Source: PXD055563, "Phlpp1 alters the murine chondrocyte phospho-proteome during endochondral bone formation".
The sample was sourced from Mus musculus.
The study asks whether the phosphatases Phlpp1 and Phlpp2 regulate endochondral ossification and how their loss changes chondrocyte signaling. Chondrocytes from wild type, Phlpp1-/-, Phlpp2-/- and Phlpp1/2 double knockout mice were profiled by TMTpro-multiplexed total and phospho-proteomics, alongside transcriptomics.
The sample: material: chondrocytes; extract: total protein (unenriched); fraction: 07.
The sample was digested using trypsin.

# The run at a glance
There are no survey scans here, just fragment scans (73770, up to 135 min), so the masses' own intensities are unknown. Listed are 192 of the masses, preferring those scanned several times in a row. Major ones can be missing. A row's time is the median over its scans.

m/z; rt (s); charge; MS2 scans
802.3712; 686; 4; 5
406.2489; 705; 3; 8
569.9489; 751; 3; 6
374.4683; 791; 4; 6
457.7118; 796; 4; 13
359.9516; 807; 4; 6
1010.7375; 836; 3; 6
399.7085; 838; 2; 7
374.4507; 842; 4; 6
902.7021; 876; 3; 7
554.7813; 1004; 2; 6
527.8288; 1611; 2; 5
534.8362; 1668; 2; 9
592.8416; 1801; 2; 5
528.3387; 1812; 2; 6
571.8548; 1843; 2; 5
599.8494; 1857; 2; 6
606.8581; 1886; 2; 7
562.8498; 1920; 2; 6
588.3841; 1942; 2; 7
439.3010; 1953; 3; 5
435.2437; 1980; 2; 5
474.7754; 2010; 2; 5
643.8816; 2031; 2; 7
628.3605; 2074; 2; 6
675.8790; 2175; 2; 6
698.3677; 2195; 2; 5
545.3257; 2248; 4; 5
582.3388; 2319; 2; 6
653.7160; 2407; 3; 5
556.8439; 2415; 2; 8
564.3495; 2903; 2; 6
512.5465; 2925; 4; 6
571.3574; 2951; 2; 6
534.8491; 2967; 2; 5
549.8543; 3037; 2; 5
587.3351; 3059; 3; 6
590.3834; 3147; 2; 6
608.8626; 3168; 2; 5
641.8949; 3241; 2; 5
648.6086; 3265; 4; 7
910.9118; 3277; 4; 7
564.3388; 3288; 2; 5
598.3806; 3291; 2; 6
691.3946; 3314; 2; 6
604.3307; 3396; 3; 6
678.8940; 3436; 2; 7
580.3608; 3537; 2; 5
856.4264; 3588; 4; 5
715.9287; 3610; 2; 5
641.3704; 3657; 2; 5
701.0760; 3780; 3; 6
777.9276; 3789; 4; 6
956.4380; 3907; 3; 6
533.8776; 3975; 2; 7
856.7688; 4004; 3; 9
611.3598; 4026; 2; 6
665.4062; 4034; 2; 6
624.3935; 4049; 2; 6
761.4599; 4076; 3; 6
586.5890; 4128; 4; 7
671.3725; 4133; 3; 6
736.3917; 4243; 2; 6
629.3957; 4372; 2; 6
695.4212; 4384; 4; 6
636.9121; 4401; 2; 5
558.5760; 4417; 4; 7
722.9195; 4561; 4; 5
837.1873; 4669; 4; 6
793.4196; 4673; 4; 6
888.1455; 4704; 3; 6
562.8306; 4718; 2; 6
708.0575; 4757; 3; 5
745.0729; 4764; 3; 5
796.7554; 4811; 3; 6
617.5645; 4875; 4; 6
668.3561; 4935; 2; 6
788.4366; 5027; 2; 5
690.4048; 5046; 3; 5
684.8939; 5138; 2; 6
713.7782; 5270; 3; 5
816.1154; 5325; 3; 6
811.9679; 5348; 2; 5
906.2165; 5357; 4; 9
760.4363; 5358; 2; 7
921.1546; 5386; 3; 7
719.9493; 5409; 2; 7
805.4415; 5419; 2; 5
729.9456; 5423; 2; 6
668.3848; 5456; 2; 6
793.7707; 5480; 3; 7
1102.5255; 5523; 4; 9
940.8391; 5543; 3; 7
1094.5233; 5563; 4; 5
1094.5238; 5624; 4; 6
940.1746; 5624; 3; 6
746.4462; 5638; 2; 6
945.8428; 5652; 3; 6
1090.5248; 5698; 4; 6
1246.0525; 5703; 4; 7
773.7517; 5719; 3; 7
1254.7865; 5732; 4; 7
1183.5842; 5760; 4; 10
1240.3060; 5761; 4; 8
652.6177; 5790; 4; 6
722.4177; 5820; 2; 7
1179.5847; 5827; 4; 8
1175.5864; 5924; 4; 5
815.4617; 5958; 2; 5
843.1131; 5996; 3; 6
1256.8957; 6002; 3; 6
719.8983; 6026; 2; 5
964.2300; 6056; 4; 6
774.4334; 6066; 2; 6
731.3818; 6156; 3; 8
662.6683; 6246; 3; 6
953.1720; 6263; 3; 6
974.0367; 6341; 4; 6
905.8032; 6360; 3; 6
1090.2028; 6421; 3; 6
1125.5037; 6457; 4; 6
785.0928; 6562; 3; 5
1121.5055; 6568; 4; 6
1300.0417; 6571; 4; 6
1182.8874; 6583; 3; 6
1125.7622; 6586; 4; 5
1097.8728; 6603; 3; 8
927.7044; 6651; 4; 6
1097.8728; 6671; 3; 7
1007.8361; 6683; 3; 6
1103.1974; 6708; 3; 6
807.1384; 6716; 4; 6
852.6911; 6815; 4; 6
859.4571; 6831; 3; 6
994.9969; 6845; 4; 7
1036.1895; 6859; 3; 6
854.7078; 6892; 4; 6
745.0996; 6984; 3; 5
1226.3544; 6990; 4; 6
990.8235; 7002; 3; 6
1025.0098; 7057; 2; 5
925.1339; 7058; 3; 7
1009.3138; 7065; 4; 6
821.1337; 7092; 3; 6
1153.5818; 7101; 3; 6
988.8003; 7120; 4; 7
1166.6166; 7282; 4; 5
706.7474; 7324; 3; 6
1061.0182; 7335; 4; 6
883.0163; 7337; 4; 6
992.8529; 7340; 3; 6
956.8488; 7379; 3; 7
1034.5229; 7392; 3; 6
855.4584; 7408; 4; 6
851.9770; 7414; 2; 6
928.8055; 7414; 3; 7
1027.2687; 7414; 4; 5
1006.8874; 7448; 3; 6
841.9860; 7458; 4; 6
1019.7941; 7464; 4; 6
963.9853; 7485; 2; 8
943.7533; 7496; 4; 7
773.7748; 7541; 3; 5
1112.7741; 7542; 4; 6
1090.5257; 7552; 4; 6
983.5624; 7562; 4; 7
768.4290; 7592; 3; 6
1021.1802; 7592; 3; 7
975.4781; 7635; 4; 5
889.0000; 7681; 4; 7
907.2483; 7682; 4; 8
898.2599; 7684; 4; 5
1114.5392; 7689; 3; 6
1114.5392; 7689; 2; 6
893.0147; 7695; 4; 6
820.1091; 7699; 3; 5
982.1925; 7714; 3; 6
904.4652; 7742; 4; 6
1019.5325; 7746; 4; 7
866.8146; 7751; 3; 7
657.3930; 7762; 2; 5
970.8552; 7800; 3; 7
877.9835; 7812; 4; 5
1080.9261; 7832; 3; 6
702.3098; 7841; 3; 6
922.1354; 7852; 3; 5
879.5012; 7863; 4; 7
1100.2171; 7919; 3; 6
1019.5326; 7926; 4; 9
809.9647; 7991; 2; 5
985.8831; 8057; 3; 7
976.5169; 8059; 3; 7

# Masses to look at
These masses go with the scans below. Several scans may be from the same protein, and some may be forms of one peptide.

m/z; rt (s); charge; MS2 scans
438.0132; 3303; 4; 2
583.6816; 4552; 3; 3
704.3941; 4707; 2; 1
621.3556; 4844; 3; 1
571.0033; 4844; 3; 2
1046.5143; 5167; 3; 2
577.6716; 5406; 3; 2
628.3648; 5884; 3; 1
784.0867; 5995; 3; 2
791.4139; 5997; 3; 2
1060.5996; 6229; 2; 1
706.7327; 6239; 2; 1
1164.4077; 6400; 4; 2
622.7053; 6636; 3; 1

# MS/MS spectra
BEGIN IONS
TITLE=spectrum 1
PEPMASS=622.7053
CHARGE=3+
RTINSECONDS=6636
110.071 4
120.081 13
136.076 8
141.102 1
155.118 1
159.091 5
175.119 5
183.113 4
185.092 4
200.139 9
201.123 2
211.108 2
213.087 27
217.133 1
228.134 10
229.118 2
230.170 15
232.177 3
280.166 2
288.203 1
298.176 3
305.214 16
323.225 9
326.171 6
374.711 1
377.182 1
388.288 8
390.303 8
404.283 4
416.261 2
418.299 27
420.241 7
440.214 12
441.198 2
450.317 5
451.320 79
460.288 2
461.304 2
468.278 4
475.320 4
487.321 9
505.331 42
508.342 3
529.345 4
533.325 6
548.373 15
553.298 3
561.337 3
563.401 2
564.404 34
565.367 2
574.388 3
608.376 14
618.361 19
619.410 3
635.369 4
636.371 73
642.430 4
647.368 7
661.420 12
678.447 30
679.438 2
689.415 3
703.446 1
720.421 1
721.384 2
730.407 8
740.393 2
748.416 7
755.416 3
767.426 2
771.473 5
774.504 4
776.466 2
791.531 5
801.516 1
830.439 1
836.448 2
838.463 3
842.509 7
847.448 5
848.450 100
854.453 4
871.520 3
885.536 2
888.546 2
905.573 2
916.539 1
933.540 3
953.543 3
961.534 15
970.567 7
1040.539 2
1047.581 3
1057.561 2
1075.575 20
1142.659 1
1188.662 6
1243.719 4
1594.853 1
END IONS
Peptide: [TMTpro]-ISMPDLNLNLK[TMTpro] (almost certain, 99%)
Peak labels: [(451.320, "y1"), (564.404, "y2"), (678.447, "y3"), (791.531, "y4"), (905.573, "y5"), (418.299, "b1"), (505.331, "b2"), (636.371, "b3"), (848.450, "b5"), (961.534, "b6"), (1075.575, "b7"), (1188.662, "b8"), (661.420, "y3-NH3"), (774.504, "y4-NH3"), (888.546, "y5-NH3"), (487.321, "b2-H2O"), (618.361, "b3-H2O"), (830.439, "b5-H2O"), (1057.561, "b7-H2O"), (390.303, "a1"), (608.376, "a3"), (933.540, "a6"), (1047.581, "a7"), (185.092, "internal-PD-CO"), (200.139, "internal-LN-CO"), (201.123, "internal-DL-CO"), (213.087, "internal-PD"), (228.134, "internal-LN"), (229.118, "internal-DL"), (326.171, "internal-PDL"), (440.214, "internal-PDLN"), (553.298, "internal-PDLNL"), (305.214, "tag ion")]
Probably co-isolated: [TMTpro]-DINTFQAEILQLR (3+, m/z 622.35): y1 175.119, y2 288.203, y3 416.261, y4 529.345, b2 533.325, y5 642.430, b3 647.368, b4 748.416, y6 771.473, y7 842.509, y8 970.567

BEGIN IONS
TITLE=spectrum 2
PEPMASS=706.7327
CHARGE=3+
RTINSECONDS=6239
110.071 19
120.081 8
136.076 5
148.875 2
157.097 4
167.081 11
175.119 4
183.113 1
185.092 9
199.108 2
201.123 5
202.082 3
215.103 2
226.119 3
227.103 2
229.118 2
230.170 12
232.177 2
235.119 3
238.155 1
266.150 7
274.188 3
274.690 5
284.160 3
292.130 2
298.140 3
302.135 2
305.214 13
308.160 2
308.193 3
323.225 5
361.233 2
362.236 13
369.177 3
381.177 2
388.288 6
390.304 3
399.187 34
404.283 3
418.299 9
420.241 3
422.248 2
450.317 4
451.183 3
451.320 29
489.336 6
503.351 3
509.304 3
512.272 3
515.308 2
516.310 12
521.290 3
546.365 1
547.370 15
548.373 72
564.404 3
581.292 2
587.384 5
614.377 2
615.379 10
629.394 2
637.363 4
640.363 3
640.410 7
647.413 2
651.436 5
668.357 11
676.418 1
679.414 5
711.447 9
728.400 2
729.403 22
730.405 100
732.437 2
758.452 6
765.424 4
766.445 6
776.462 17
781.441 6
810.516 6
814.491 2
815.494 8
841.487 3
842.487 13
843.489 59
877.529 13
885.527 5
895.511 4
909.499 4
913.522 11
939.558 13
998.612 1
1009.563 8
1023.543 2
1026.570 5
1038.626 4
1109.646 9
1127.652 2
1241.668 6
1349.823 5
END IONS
Peptide: unassigned

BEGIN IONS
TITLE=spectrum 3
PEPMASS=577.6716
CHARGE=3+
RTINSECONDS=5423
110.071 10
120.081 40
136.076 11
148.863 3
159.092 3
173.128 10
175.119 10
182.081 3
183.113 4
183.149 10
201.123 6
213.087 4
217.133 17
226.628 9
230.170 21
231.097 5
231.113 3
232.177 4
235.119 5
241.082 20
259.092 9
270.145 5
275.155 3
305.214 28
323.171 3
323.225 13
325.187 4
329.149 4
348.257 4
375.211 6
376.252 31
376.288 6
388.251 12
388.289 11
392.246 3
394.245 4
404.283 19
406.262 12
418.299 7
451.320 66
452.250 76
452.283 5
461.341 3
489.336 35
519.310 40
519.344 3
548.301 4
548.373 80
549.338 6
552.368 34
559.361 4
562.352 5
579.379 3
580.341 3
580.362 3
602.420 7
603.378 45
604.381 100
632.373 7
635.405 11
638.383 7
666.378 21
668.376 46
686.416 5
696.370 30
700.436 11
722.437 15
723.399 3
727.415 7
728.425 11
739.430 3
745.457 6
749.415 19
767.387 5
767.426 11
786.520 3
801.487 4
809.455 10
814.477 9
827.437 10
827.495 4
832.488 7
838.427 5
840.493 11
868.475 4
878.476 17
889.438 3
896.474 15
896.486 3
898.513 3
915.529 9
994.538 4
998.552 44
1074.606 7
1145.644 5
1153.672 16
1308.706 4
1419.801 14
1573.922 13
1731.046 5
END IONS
Peptide: [TMTpro]-M[Oxidation]PFLSISSPK[TMTpro] (almost certain, 99%)
Peak labels: [(451.320, "y1"), (548.373, "y2"), (635.405, "y3"), (722.437, "y4"), (452.250, "b1"), (696.370, "b3"), (809.455, "b4"), (896.486, "b5"), (632.373, "b3-CH4SO"), (745.457, "b4-CH4SO"), (832.488, "b5-CH4SO"), (878.476, "b5-H2O"), (668.376, "a3"), (120.081, "F immonium"), (305.214, "tag ion")]

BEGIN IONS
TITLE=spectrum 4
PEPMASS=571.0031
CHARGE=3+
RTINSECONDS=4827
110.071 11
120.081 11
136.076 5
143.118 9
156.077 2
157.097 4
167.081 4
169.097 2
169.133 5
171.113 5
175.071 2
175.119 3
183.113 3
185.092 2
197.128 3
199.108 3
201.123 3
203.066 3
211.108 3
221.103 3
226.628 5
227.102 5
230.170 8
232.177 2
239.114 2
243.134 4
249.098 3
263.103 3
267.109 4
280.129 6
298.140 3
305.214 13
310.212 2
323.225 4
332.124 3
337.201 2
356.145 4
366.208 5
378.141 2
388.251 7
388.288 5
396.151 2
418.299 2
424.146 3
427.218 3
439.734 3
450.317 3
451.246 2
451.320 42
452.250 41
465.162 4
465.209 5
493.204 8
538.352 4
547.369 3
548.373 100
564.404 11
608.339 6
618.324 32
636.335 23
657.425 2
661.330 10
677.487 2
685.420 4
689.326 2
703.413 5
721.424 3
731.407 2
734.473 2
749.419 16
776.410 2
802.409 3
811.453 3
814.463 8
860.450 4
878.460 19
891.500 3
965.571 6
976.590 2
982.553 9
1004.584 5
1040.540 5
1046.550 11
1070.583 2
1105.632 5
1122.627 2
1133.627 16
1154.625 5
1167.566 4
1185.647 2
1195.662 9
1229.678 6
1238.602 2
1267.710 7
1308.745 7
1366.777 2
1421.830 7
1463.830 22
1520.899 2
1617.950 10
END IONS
Peptide: [TMTpro]-M[Oxidation]PSLEVSVPK[TMTpro] (almost certain, 99%)
Peak labels: [(451.320, "y1"), (548.373, "y2"), (734.473, "y4"), (452.250, "b1"), (636.335, "b3"), (749.419, "b4"), (878.460, "b5"), (618.324, "b3-H2O"), (685.420, "b4-CH4SO"), (731.407, "b4-H2O"), (814.463, "b5-CH4SO"), (860.450, "b5-H2O"), (1046.550, "b7-H2O"), (608.339, "a3"), (721.424, "a4"), (157.097, "internal-PS-CO"), (167.081, "internal-PS-H2O"), (169.133, "internal-VP-CO"), (183.113, "internal-SL-H2O"), (185.092, "internal-PS"), (197.128, "internal-VP"), (201.123, "internal-SL"), (243.134, "internal-LE"), (427.218, "internal-PSLE"), (305.214, "tag ion")]

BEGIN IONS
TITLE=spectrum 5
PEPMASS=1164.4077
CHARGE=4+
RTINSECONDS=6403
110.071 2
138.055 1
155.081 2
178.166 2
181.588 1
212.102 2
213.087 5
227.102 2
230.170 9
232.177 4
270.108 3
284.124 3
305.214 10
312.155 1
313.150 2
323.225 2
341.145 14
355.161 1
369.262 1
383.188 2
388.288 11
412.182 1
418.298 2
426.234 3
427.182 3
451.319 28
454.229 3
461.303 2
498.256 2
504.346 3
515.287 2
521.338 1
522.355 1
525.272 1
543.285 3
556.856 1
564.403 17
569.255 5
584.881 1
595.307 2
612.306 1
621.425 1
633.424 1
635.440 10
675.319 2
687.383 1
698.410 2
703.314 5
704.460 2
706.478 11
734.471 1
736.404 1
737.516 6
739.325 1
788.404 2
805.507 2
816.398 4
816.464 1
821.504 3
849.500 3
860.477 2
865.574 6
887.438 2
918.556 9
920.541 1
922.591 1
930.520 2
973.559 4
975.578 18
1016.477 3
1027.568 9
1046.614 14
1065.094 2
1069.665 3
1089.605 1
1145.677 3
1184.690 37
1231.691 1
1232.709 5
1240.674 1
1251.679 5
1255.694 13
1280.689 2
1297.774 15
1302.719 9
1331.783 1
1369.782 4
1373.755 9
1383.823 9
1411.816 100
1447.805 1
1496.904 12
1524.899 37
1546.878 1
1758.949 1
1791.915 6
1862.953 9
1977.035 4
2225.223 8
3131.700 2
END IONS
Peptide: [TMTpro]-K[TMTpro]QGFDLNIPGGEIDTSLK[TMTpro]APDVDVSVAGPDAALK[TMTpro] (almost certain, 99%)
Peak labels: [(451.319, "y1"), (564.403, "y2"), (635.440, "y3"), (706.478, "y4"), (821.504, "y5"), (918.556, "y6"), (975.578, "y7"), (1046.614, "y8"), (1145.677, "y9"), (1232.709, "y10"), (1331.783, "y11"), (737.516, "b1"), (369.262, "b1++"), (865.574, "b2"), (922.591, "b3"), (1069.665, "b4"), (1184.690, "b5"), (1297.774, "b6"), (1411.816, "b7"), (1524.899, "b8"), (1383.823, "a7"), (1496.904, "a8"), (155.081, "internal-PG"), (212.102, "internal-PGG"), (213.087, "internal-PD"), (270.108, "internal-GPD"), (284.124, "internal-APD"), (312.155, "internal-PDV"), (341.145, "internal-PGGE"), (355.161, "internal-PDAA"), (427.182, "internal-PDVD"), (454.229, "internal-PGGEI"), (504.346, "internal-K[TMTpro]A"), (569.255, "internal-PGGEID"), (633.424, "internal-SLK[TMTpro]"), (704.460, "internal-SLK[TMTpro]A"), (734.471, "internal-TSLK[TMTpro]"), (305.214, "tag ion")]

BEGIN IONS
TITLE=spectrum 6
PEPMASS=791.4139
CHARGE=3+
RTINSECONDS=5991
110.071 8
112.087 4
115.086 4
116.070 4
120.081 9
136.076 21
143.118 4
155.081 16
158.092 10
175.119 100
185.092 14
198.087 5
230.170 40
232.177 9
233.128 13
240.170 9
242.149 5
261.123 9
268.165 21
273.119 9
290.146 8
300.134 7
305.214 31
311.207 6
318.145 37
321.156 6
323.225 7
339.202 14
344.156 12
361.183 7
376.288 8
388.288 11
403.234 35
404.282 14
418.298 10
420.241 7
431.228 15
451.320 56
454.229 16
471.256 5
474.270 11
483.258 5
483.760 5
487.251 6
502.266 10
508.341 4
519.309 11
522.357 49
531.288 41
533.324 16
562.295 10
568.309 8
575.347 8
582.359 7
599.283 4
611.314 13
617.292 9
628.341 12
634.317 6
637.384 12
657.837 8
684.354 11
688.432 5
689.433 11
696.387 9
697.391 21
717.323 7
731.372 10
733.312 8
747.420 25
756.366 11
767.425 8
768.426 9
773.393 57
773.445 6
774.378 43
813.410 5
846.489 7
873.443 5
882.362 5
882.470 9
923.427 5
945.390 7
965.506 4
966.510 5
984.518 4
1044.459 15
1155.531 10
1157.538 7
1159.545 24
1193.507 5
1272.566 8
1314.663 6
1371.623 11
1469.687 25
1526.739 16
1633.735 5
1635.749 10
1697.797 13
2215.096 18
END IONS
Peptide: [TMTpro]-VDIDVPDVNVEGPDMK[TMTpro], carrying a sodium ion in place of a proton (+21.982 Da) at an undetermined site (about even, 40%)
Peak labels: [(451.320, "y1"), (582.359, "y2"), (697.391, "y3"), (1314.663, "y9"), (657.837, "y9++"), (1526.739, "y11"), (813.410, "y12++"), (404.282, "b1"), (519.309, "b2"), (747.420, "b4"), (846.489, "b5"), (376.288, "a1"), (305.214, "tag ion")]

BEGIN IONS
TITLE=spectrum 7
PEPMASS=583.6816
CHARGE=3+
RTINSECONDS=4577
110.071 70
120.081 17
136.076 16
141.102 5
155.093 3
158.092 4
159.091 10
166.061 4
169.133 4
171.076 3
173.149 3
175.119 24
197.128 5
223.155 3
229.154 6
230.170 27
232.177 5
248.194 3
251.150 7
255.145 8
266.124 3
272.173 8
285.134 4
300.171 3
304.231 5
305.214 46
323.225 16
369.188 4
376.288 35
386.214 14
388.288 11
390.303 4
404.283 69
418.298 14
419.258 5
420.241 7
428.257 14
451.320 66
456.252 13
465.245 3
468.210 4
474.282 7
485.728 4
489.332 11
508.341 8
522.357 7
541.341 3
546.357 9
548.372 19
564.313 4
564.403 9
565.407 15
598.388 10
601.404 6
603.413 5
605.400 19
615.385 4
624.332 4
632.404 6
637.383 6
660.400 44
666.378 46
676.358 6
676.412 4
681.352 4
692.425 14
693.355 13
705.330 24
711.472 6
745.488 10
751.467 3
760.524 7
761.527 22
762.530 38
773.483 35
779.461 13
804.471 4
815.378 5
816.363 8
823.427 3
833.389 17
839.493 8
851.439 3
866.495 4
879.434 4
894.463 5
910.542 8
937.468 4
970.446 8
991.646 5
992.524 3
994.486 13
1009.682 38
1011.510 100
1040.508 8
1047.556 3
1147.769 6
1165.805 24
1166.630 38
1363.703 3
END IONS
Peptide: [TMTpro]-LAGNLHFSGPK[TMTpro] (almost certain, 99%)
Peak labels: [(451.320, "y1"), (548.372, "y2"), (605.400, "y3"), (692.425, "y4"), (839.493, "y5"), (666.378, "y10++"), (418.298, "b1"), (489.332, "b2"), (546.357, "b3"), (660.400, "b4"), (773.483, "b5"), (910.542, "b6"), (564.313, "b8-NH3++"), (390.303, "a1"), (632.404, "a4"), (745.488, "a5"), (110.071, "H immonium"), (120.081, "F immonium"), (305.214, "tag ion")]

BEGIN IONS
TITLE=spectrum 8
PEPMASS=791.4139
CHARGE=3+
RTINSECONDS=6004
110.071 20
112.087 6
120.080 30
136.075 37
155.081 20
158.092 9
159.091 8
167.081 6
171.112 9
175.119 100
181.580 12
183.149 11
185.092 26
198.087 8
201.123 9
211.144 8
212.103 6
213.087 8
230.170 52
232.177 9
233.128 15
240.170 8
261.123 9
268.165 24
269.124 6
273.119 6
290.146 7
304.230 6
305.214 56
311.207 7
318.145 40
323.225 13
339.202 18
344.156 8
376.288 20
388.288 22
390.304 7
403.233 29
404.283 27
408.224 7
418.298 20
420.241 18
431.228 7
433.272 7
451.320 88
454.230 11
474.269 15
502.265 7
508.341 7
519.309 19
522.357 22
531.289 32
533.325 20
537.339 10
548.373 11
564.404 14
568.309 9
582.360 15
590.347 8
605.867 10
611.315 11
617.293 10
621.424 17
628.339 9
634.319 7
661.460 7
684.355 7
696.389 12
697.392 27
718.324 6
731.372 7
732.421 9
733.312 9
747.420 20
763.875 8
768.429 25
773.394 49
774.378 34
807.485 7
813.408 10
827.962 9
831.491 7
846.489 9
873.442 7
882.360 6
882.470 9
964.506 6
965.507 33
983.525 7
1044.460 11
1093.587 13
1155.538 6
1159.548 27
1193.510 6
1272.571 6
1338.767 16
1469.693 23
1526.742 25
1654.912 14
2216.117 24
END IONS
Peptide: [TMTpro]-VDIDVPDVNVEGPDMK[TMTpro] with a sodium ion in place of a proton (+21.982 Da); the site is not settled (about even, 40%)
Peak labels: [(451.320, "y1"), (582.360, "y2"), (697.392, "y3"), (1526.742, "y11"), (763.875, "y11++"), (813.408, "y12++"), (404.283, "b1"), (519.309, "b2"), (747.420, "b4"), (846.489, "b5"), (376.288, "a1"), (305.214, "tag ion")]

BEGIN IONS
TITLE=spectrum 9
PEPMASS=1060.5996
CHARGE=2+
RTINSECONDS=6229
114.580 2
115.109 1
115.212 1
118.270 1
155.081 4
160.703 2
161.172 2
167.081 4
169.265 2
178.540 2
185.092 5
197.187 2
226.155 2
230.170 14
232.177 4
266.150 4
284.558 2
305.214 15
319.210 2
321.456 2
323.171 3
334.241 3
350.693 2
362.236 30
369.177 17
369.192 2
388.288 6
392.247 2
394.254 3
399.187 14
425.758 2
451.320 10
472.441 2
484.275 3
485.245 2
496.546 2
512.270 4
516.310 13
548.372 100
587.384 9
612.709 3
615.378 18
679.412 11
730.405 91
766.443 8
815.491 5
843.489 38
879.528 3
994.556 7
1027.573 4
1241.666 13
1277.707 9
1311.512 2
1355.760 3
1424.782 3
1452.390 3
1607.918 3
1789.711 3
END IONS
Peptide: [TMTpro]-GPGVDLPSVDLSMPK[TMTpro] (almost certain, 99%)
Peak labels: [(451.320, "y1"), (548.372, "y2"), (679.412, "y3"), (766.443, "y4"), (879.528, "y5"), (994.556, "y6"), (1277.707, "y9"), (362.236, "b1"), (516.310, "b3"), (615.378, "b4"), (730.405, "b5"), (843.489, "b6"), (1027.573, "b8"), (1241.666, "b10"), (334.241, "a1"), (587.384, "a4"), (815.491, "a6"), (155.081, "internal-PG"), (167.081, "internal-PS-H2O"), (185.092, "internal-PS"), (369.177, "internal-PGVD"), (399.187, "internal-PSVD"), (512.270, "internal-PSVDL"), (305.214, "tag ion")]

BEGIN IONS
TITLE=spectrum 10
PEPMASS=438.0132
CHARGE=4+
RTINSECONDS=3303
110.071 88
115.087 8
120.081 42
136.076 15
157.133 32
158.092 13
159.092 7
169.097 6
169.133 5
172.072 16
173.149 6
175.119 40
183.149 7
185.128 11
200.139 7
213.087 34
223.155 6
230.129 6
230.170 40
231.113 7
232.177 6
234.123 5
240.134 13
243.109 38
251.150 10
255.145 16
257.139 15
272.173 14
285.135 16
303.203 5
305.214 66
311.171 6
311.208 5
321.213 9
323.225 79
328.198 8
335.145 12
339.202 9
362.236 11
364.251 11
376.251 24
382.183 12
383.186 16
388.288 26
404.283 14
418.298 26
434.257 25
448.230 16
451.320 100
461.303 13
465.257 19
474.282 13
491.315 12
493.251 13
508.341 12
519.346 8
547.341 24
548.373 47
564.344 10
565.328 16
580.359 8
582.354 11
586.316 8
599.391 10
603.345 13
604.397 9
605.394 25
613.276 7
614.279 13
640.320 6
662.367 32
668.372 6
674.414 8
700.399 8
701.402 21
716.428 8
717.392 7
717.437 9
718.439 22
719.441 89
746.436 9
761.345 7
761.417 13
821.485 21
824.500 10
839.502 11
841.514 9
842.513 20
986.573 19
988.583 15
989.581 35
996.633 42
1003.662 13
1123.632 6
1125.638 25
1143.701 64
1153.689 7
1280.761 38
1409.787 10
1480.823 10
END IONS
The same neutral mass as scan 7, at another charge, but 21 min earlier. The peaks in common include scan 7's b1, y1, y2, y3 and y5.
Peptide: [TMTpro]-LAGNLHFSGPK[TMTpro] (highly likely, 95%)
Peak labels: [(451.320, "y1"), (548.373, "y2"), (605.394, "y3"), (303.203, "y3++"), (839.502, "y5"), (418.298, "b1"), (674.414, "y4-H2O"), (821.485, "y5-H2O"), (110.071, "H immonium"), (120.081, "F immonium"), (305.214, "tag ion")]

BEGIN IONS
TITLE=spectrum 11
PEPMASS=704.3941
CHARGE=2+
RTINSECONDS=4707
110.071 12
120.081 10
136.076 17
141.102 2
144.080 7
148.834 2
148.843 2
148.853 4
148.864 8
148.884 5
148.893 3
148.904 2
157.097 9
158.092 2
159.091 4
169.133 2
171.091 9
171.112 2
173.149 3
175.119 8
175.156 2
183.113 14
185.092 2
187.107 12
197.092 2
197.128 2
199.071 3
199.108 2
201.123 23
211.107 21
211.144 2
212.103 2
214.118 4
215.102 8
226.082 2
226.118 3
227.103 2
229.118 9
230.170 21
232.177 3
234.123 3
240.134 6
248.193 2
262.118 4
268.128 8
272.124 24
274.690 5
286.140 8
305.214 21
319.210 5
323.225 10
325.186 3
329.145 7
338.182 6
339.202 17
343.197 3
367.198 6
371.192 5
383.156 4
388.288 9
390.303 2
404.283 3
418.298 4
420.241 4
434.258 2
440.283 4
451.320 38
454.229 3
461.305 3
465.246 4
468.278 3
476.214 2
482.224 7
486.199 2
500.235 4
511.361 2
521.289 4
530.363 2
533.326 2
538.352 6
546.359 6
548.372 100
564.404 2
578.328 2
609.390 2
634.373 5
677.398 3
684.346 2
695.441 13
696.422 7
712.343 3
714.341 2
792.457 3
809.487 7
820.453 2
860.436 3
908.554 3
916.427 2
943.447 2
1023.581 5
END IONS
Peptide: EVGVDVNFPK[TMTpro] (almost certain, 99%)
Peak labels: [(451.320, "y1"), (548.372, "y2"), (695.441, "y3"), (809.487, "y4"), (908.554, "y5"), (1023.581, "y6"), (229.118, "b2"), (286.140, "b3"), (500.235, "b5"), (530.363, "y2-H2O"), (792.457, "y4-NH3"), (211.107, "b2-H2O"), (268.128, "b3-H2O"), (367.198, "b4-H2O"), (482.224, "b5-H2O"), (201.123, "a2"), (272.124, "internal-GVD"), (329.145, "internal-DVN"), (371.192, "internal-VGVD"), (476.214, "internal-DVNF"), (120.081, "F immonium"), (305.214, "tag ion")]

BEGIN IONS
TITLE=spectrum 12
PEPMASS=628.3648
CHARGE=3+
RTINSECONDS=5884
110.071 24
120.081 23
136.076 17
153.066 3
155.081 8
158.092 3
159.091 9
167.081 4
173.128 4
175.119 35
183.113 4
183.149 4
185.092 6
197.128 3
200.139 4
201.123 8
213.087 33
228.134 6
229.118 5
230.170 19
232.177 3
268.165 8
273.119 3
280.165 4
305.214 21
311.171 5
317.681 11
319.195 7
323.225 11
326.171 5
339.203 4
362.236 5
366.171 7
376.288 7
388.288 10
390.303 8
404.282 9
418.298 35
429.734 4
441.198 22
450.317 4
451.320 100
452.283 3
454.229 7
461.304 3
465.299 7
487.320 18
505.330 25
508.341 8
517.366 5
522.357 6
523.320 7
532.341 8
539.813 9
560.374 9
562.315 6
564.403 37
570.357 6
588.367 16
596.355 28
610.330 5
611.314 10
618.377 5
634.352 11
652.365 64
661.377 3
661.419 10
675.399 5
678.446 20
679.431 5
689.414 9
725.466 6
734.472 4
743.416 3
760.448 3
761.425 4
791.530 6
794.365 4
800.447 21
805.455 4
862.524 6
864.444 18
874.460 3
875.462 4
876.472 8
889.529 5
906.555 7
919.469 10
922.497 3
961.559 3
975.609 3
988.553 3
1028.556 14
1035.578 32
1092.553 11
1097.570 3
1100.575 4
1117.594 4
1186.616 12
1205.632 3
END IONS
Peptide: no peptide assigned

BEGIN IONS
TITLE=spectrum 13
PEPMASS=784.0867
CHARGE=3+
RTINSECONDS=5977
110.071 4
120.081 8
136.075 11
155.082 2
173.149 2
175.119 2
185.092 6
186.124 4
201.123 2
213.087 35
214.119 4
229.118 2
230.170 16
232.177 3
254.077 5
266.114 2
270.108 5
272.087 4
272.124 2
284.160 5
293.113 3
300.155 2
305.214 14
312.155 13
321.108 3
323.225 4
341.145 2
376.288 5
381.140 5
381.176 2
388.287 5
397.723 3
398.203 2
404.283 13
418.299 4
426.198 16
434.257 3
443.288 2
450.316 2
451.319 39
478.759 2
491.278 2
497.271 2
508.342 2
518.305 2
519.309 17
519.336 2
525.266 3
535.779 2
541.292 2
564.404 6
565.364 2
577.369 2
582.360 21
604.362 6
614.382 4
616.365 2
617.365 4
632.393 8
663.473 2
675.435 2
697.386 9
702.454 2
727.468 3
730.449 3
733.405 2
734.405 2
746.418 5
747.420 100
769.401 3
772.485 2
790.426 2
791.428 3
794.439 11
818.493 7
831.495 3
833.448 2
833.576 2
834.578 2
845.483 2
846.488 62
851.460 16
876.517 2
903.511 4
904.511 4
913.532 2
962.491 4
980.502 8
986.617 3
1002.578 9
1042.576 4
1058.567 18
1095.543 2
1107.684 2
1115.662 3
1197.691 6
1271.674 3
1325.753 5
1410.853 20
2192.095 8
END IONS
Peptide: [TMTpro]-VDIDVPDVNVEGPDMK[TMTpro] (almost certain, 99%)
Peak labels: [(451.319, "y1"), (582.360, "y2"), (697.386, "y3"), (794.439, "y4"), (397.723, "y4++"), (851.460, "y5"), (980.502, "y6"), (404.283, "b1"), (519.309, "b2"), (632.393, "b3"), (747.420, "b4"), (846.488, "b5"), (1058.567, "b7"), (1271.674, "b9"), (833.448, "y5-H2O"), (962.491, "y6-H2O"), (614.382, "b3-H2O"), (376.288, "a1"), (818.493, "a5"), (155.082, "internal-GP"), (185.092, "internal-PD-CO"), (186.124, "internal-VN-CO"), (201.123, "internal-DI-CO"), (213.087, "internal-PD"), (214.119, "internal-VN"), (229.118, "internal-DI"), (270.108, "internal-GPD"), (312.155, "internal-DVP"), (426.198, "internal-PDVN"), (525.266, "internal-PDVNV"), (305.214, "tag ion")]
Probably co-isolated: [TMTpro]-EGLEGLVLK[TMTpro] (2+, m/z 783.49): b2 491.278, y2 564.404, b3 604.362, y3 663.473, b4 733.405, b5 790.426, y5 833.576, b6 903.511, b7 1002.578, b8 1115.662

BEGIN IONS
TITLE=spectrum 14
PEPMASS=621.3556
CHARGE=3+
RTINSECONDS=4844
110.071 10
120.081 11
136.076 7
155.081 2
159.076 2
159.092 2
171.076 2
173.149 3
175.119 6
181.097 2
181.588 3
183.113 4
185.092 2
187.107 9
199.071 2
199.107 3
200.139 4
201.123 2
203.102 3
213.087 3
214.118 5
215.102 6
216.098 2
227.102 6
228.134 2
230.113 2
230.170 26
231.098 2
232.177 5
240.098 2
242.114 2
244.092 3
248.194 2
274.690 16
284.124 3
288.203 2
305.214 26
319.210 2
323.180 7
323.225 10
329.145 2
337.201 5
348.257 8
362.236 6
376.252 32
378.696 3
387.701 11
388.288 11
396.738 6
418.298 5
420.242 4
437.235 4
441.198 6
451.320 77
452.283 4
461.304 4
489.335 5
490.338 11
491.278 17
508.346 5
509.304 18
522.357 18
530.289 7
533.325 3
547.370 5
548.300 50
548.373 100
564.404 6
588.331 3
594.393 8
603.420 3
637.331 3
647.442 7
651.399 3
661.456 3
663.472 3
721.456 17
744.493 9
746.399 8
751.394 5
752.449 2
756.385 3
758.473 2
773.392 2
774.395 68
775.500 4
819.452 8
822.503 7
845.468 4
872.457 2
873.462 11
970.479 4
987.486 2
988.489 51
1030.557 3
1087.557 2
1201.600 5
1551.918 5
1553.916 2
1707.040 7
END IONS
Peptide: [TMTpro]-GEGPEVDVNLPK[TMTpro] (almost certain, 99%)
Peak labels: [(451.320, "y1"), (548.373, "y2"), (274.690, "y2++"), (661.456, "y3"), (775.500, "y4"), (362.236, "b1"), (491.278, "b2"), (548.300, "b3"), (774.395, "b5"), (873.462, "b6"), (988.489, "b7"), (1087.557, "b8"), (1201.600, "b9"), (758.473, "y4-NH3"), (530.289, "b3-H2O"), (756.385, "b5-H2O"), (970.479, "b7-H2O"), (746.399, "a5"), (845.468, "a6"), (155.081, "internal-GP"), (187.107, "internal-VD-CO"), (199.107, "internal-PE-CO"), (200.139, "internal-NL-CO"), (214.118, "internal-VN"), (215.102, "internal-VD"), (227.102, "internal-PE"), (228.134, "internal-NL"), (284.124, "internal-EGP"), (329.145, "internal-DVN"), (441.198, "internal-PEVD"), (305.214, "tag ion")]

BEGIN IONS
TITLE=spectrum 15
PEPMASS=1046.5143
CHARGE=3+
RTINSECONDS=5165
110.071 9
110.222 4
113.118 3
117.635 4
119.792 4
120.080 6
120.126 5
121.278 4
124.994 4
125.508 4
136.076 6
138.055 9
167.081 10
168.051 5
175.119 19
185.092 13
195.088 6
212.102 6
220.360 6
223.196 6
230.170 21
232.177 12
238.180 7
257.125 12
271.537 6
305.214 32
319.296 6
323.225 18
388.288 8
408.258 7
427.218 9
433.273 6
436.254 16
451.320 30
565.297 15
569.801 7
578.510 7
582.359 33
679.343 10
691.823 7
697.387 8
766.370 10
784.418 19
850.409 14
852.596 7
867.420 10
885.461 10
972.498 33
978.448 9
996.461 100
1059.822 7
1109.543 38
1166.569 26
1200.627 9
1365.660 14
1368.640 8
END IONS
Peptide: [TMTpro]-MEGGSTEIGAQM[Oxidation]PSLEGGLSTSDMK[TMTpro] (almost certain, 99%)
Peak labels: [(451.320, "y1"), (582.359, "y2"), (697.387, "y3"), (784.418, "y4"), (885.461, "y5"), (972.498, "y6"), (436.254, "b1"), (565.297, "b2"), (679.343, "b4"), (766.370, "b5"), (867.420, "b6"), (996.461, "b7"), (1109.543, "b8"), (1166.569, "b9"), (1365.660, "b11"), (978.448, "b7-H2O"), (408.258, "a1"), (167.081, "internal-PS-H2O"), (185.092, "internal-PS"), (257.125, "internal-GAQ"), (427.218, "internal-PSLE"), (305.214, "tag ion")]

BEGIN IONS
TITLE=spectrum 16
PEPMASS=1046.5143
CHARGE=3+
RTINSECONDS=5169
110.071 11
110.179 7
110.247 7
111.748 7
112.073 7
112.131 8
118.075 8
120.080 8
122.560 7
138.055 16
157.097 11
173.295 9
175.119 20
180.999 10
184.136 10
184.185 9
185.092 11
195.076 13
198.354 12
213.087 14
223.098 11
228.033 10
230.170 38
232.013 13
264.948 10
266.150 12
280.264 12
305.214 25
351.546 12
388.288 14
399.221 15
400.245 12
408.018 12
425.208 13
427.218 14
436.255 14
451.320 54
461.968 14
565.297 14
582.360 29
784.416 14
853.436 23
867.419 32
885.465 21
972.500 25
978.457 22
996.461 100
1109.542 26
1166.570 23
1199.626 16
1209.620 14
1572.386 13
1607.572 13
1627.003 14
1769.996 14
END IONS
The same precursor as scan 15 and at about the same time. The peaks in common include scan 15's b7, b8, b9, y1, y2, y4, y5 and y6.
Peptide: [TMTpro]-MEGGSTEIGAQM[Oxidation]PSLEGGLSTSDMK[TMTpro] (almost certain, 99%)
Peak labels: [(451.320, "y1"), (582.360, "y2"), (784.416, "y4"), (885.465, "y5"), (972.500, "y6"), (1199.626, "y9"), (436.255, "b1"), (565.297, "b2"), (867.419, "b6"), (996.461, "b7"), (1109.542, "b8"), (1166.570, "b9"), (978.457, "b7-H2O"), (157.097, "internal-PS-CO"), (185.092, "internal-PS"), (427.218, "internal-PSLE"), (305.214, "tag ion")]

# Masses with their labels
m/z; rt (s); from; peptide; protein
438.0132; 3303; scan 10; [TMTpro]-LAGNLHFSGPK[TMTpro]; Ahnak
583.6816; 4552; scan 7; [TMTpro]-LAGNLHFSGPK[TMTpro]; Ahnak
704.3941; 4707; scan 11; EVGVDVNFPK[TMTpro]; Ahnak
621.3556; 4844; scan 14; [TMTpro]-GEGPEVDVNLPK[TMTpro]; Ahnak
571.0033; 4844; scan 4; [TMTpro]-M[Oxidation]PSLEVSVPK[TMTpro]; Ahnak
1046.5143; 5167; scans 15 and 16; [TMTpro]-MEGGSTEIGAQM[Oxidation]PSLEGGLSTSDMK[TMTpro]; Ahnak
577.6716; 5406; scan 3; [TMTpro]-M[Oxidation]PFLSISSPK[TMTpro]; Ahnak
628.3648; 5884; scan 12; no label; -
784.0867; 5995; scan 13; [TMTpro]-VDIDVPDVNVEGPDMK[TMTpro]; Ahnak
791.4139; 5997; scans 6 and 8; [TMTpro]-VDIDVPDVNVEGPDMK[TMTpro] + a sodium ion in place of a proton (+21.982 Da) (site open) (only a guess); Ahnak, if the peptide is right
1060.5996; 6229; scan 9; [TMTpro]-GPGVDLPSVDLSMPK[TMTpro]; Ahnak
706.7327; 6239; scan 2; no label; -
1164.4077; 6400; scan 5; [TMTpro]-K[TMTpro]QGFDLNIPGGEIDTSLK[TMTpro]APDVDVSVAGPDAALK[TMTpro]; Ahnak
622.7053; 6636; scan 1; [TMTpro]-ISMPDLNLNLK[TMTpro]; Ahnak

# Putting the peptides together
- Scans 1, 3, 4, 5, 7, 9, 10, 11, 13, 14, 15 and 16: 10 peptides of AHNAK nucleoprotein (Ahnak, E9Q616). These scans cover residues 2893-2904, 2947-2957, 3133-3142, 4594-4609, 4684-4693, 4819-4852, 5028-5052, 5062-5076, 5386-5396 and 5450-5459 of its 5656 residues. Scans 6 and 8 may belong here too.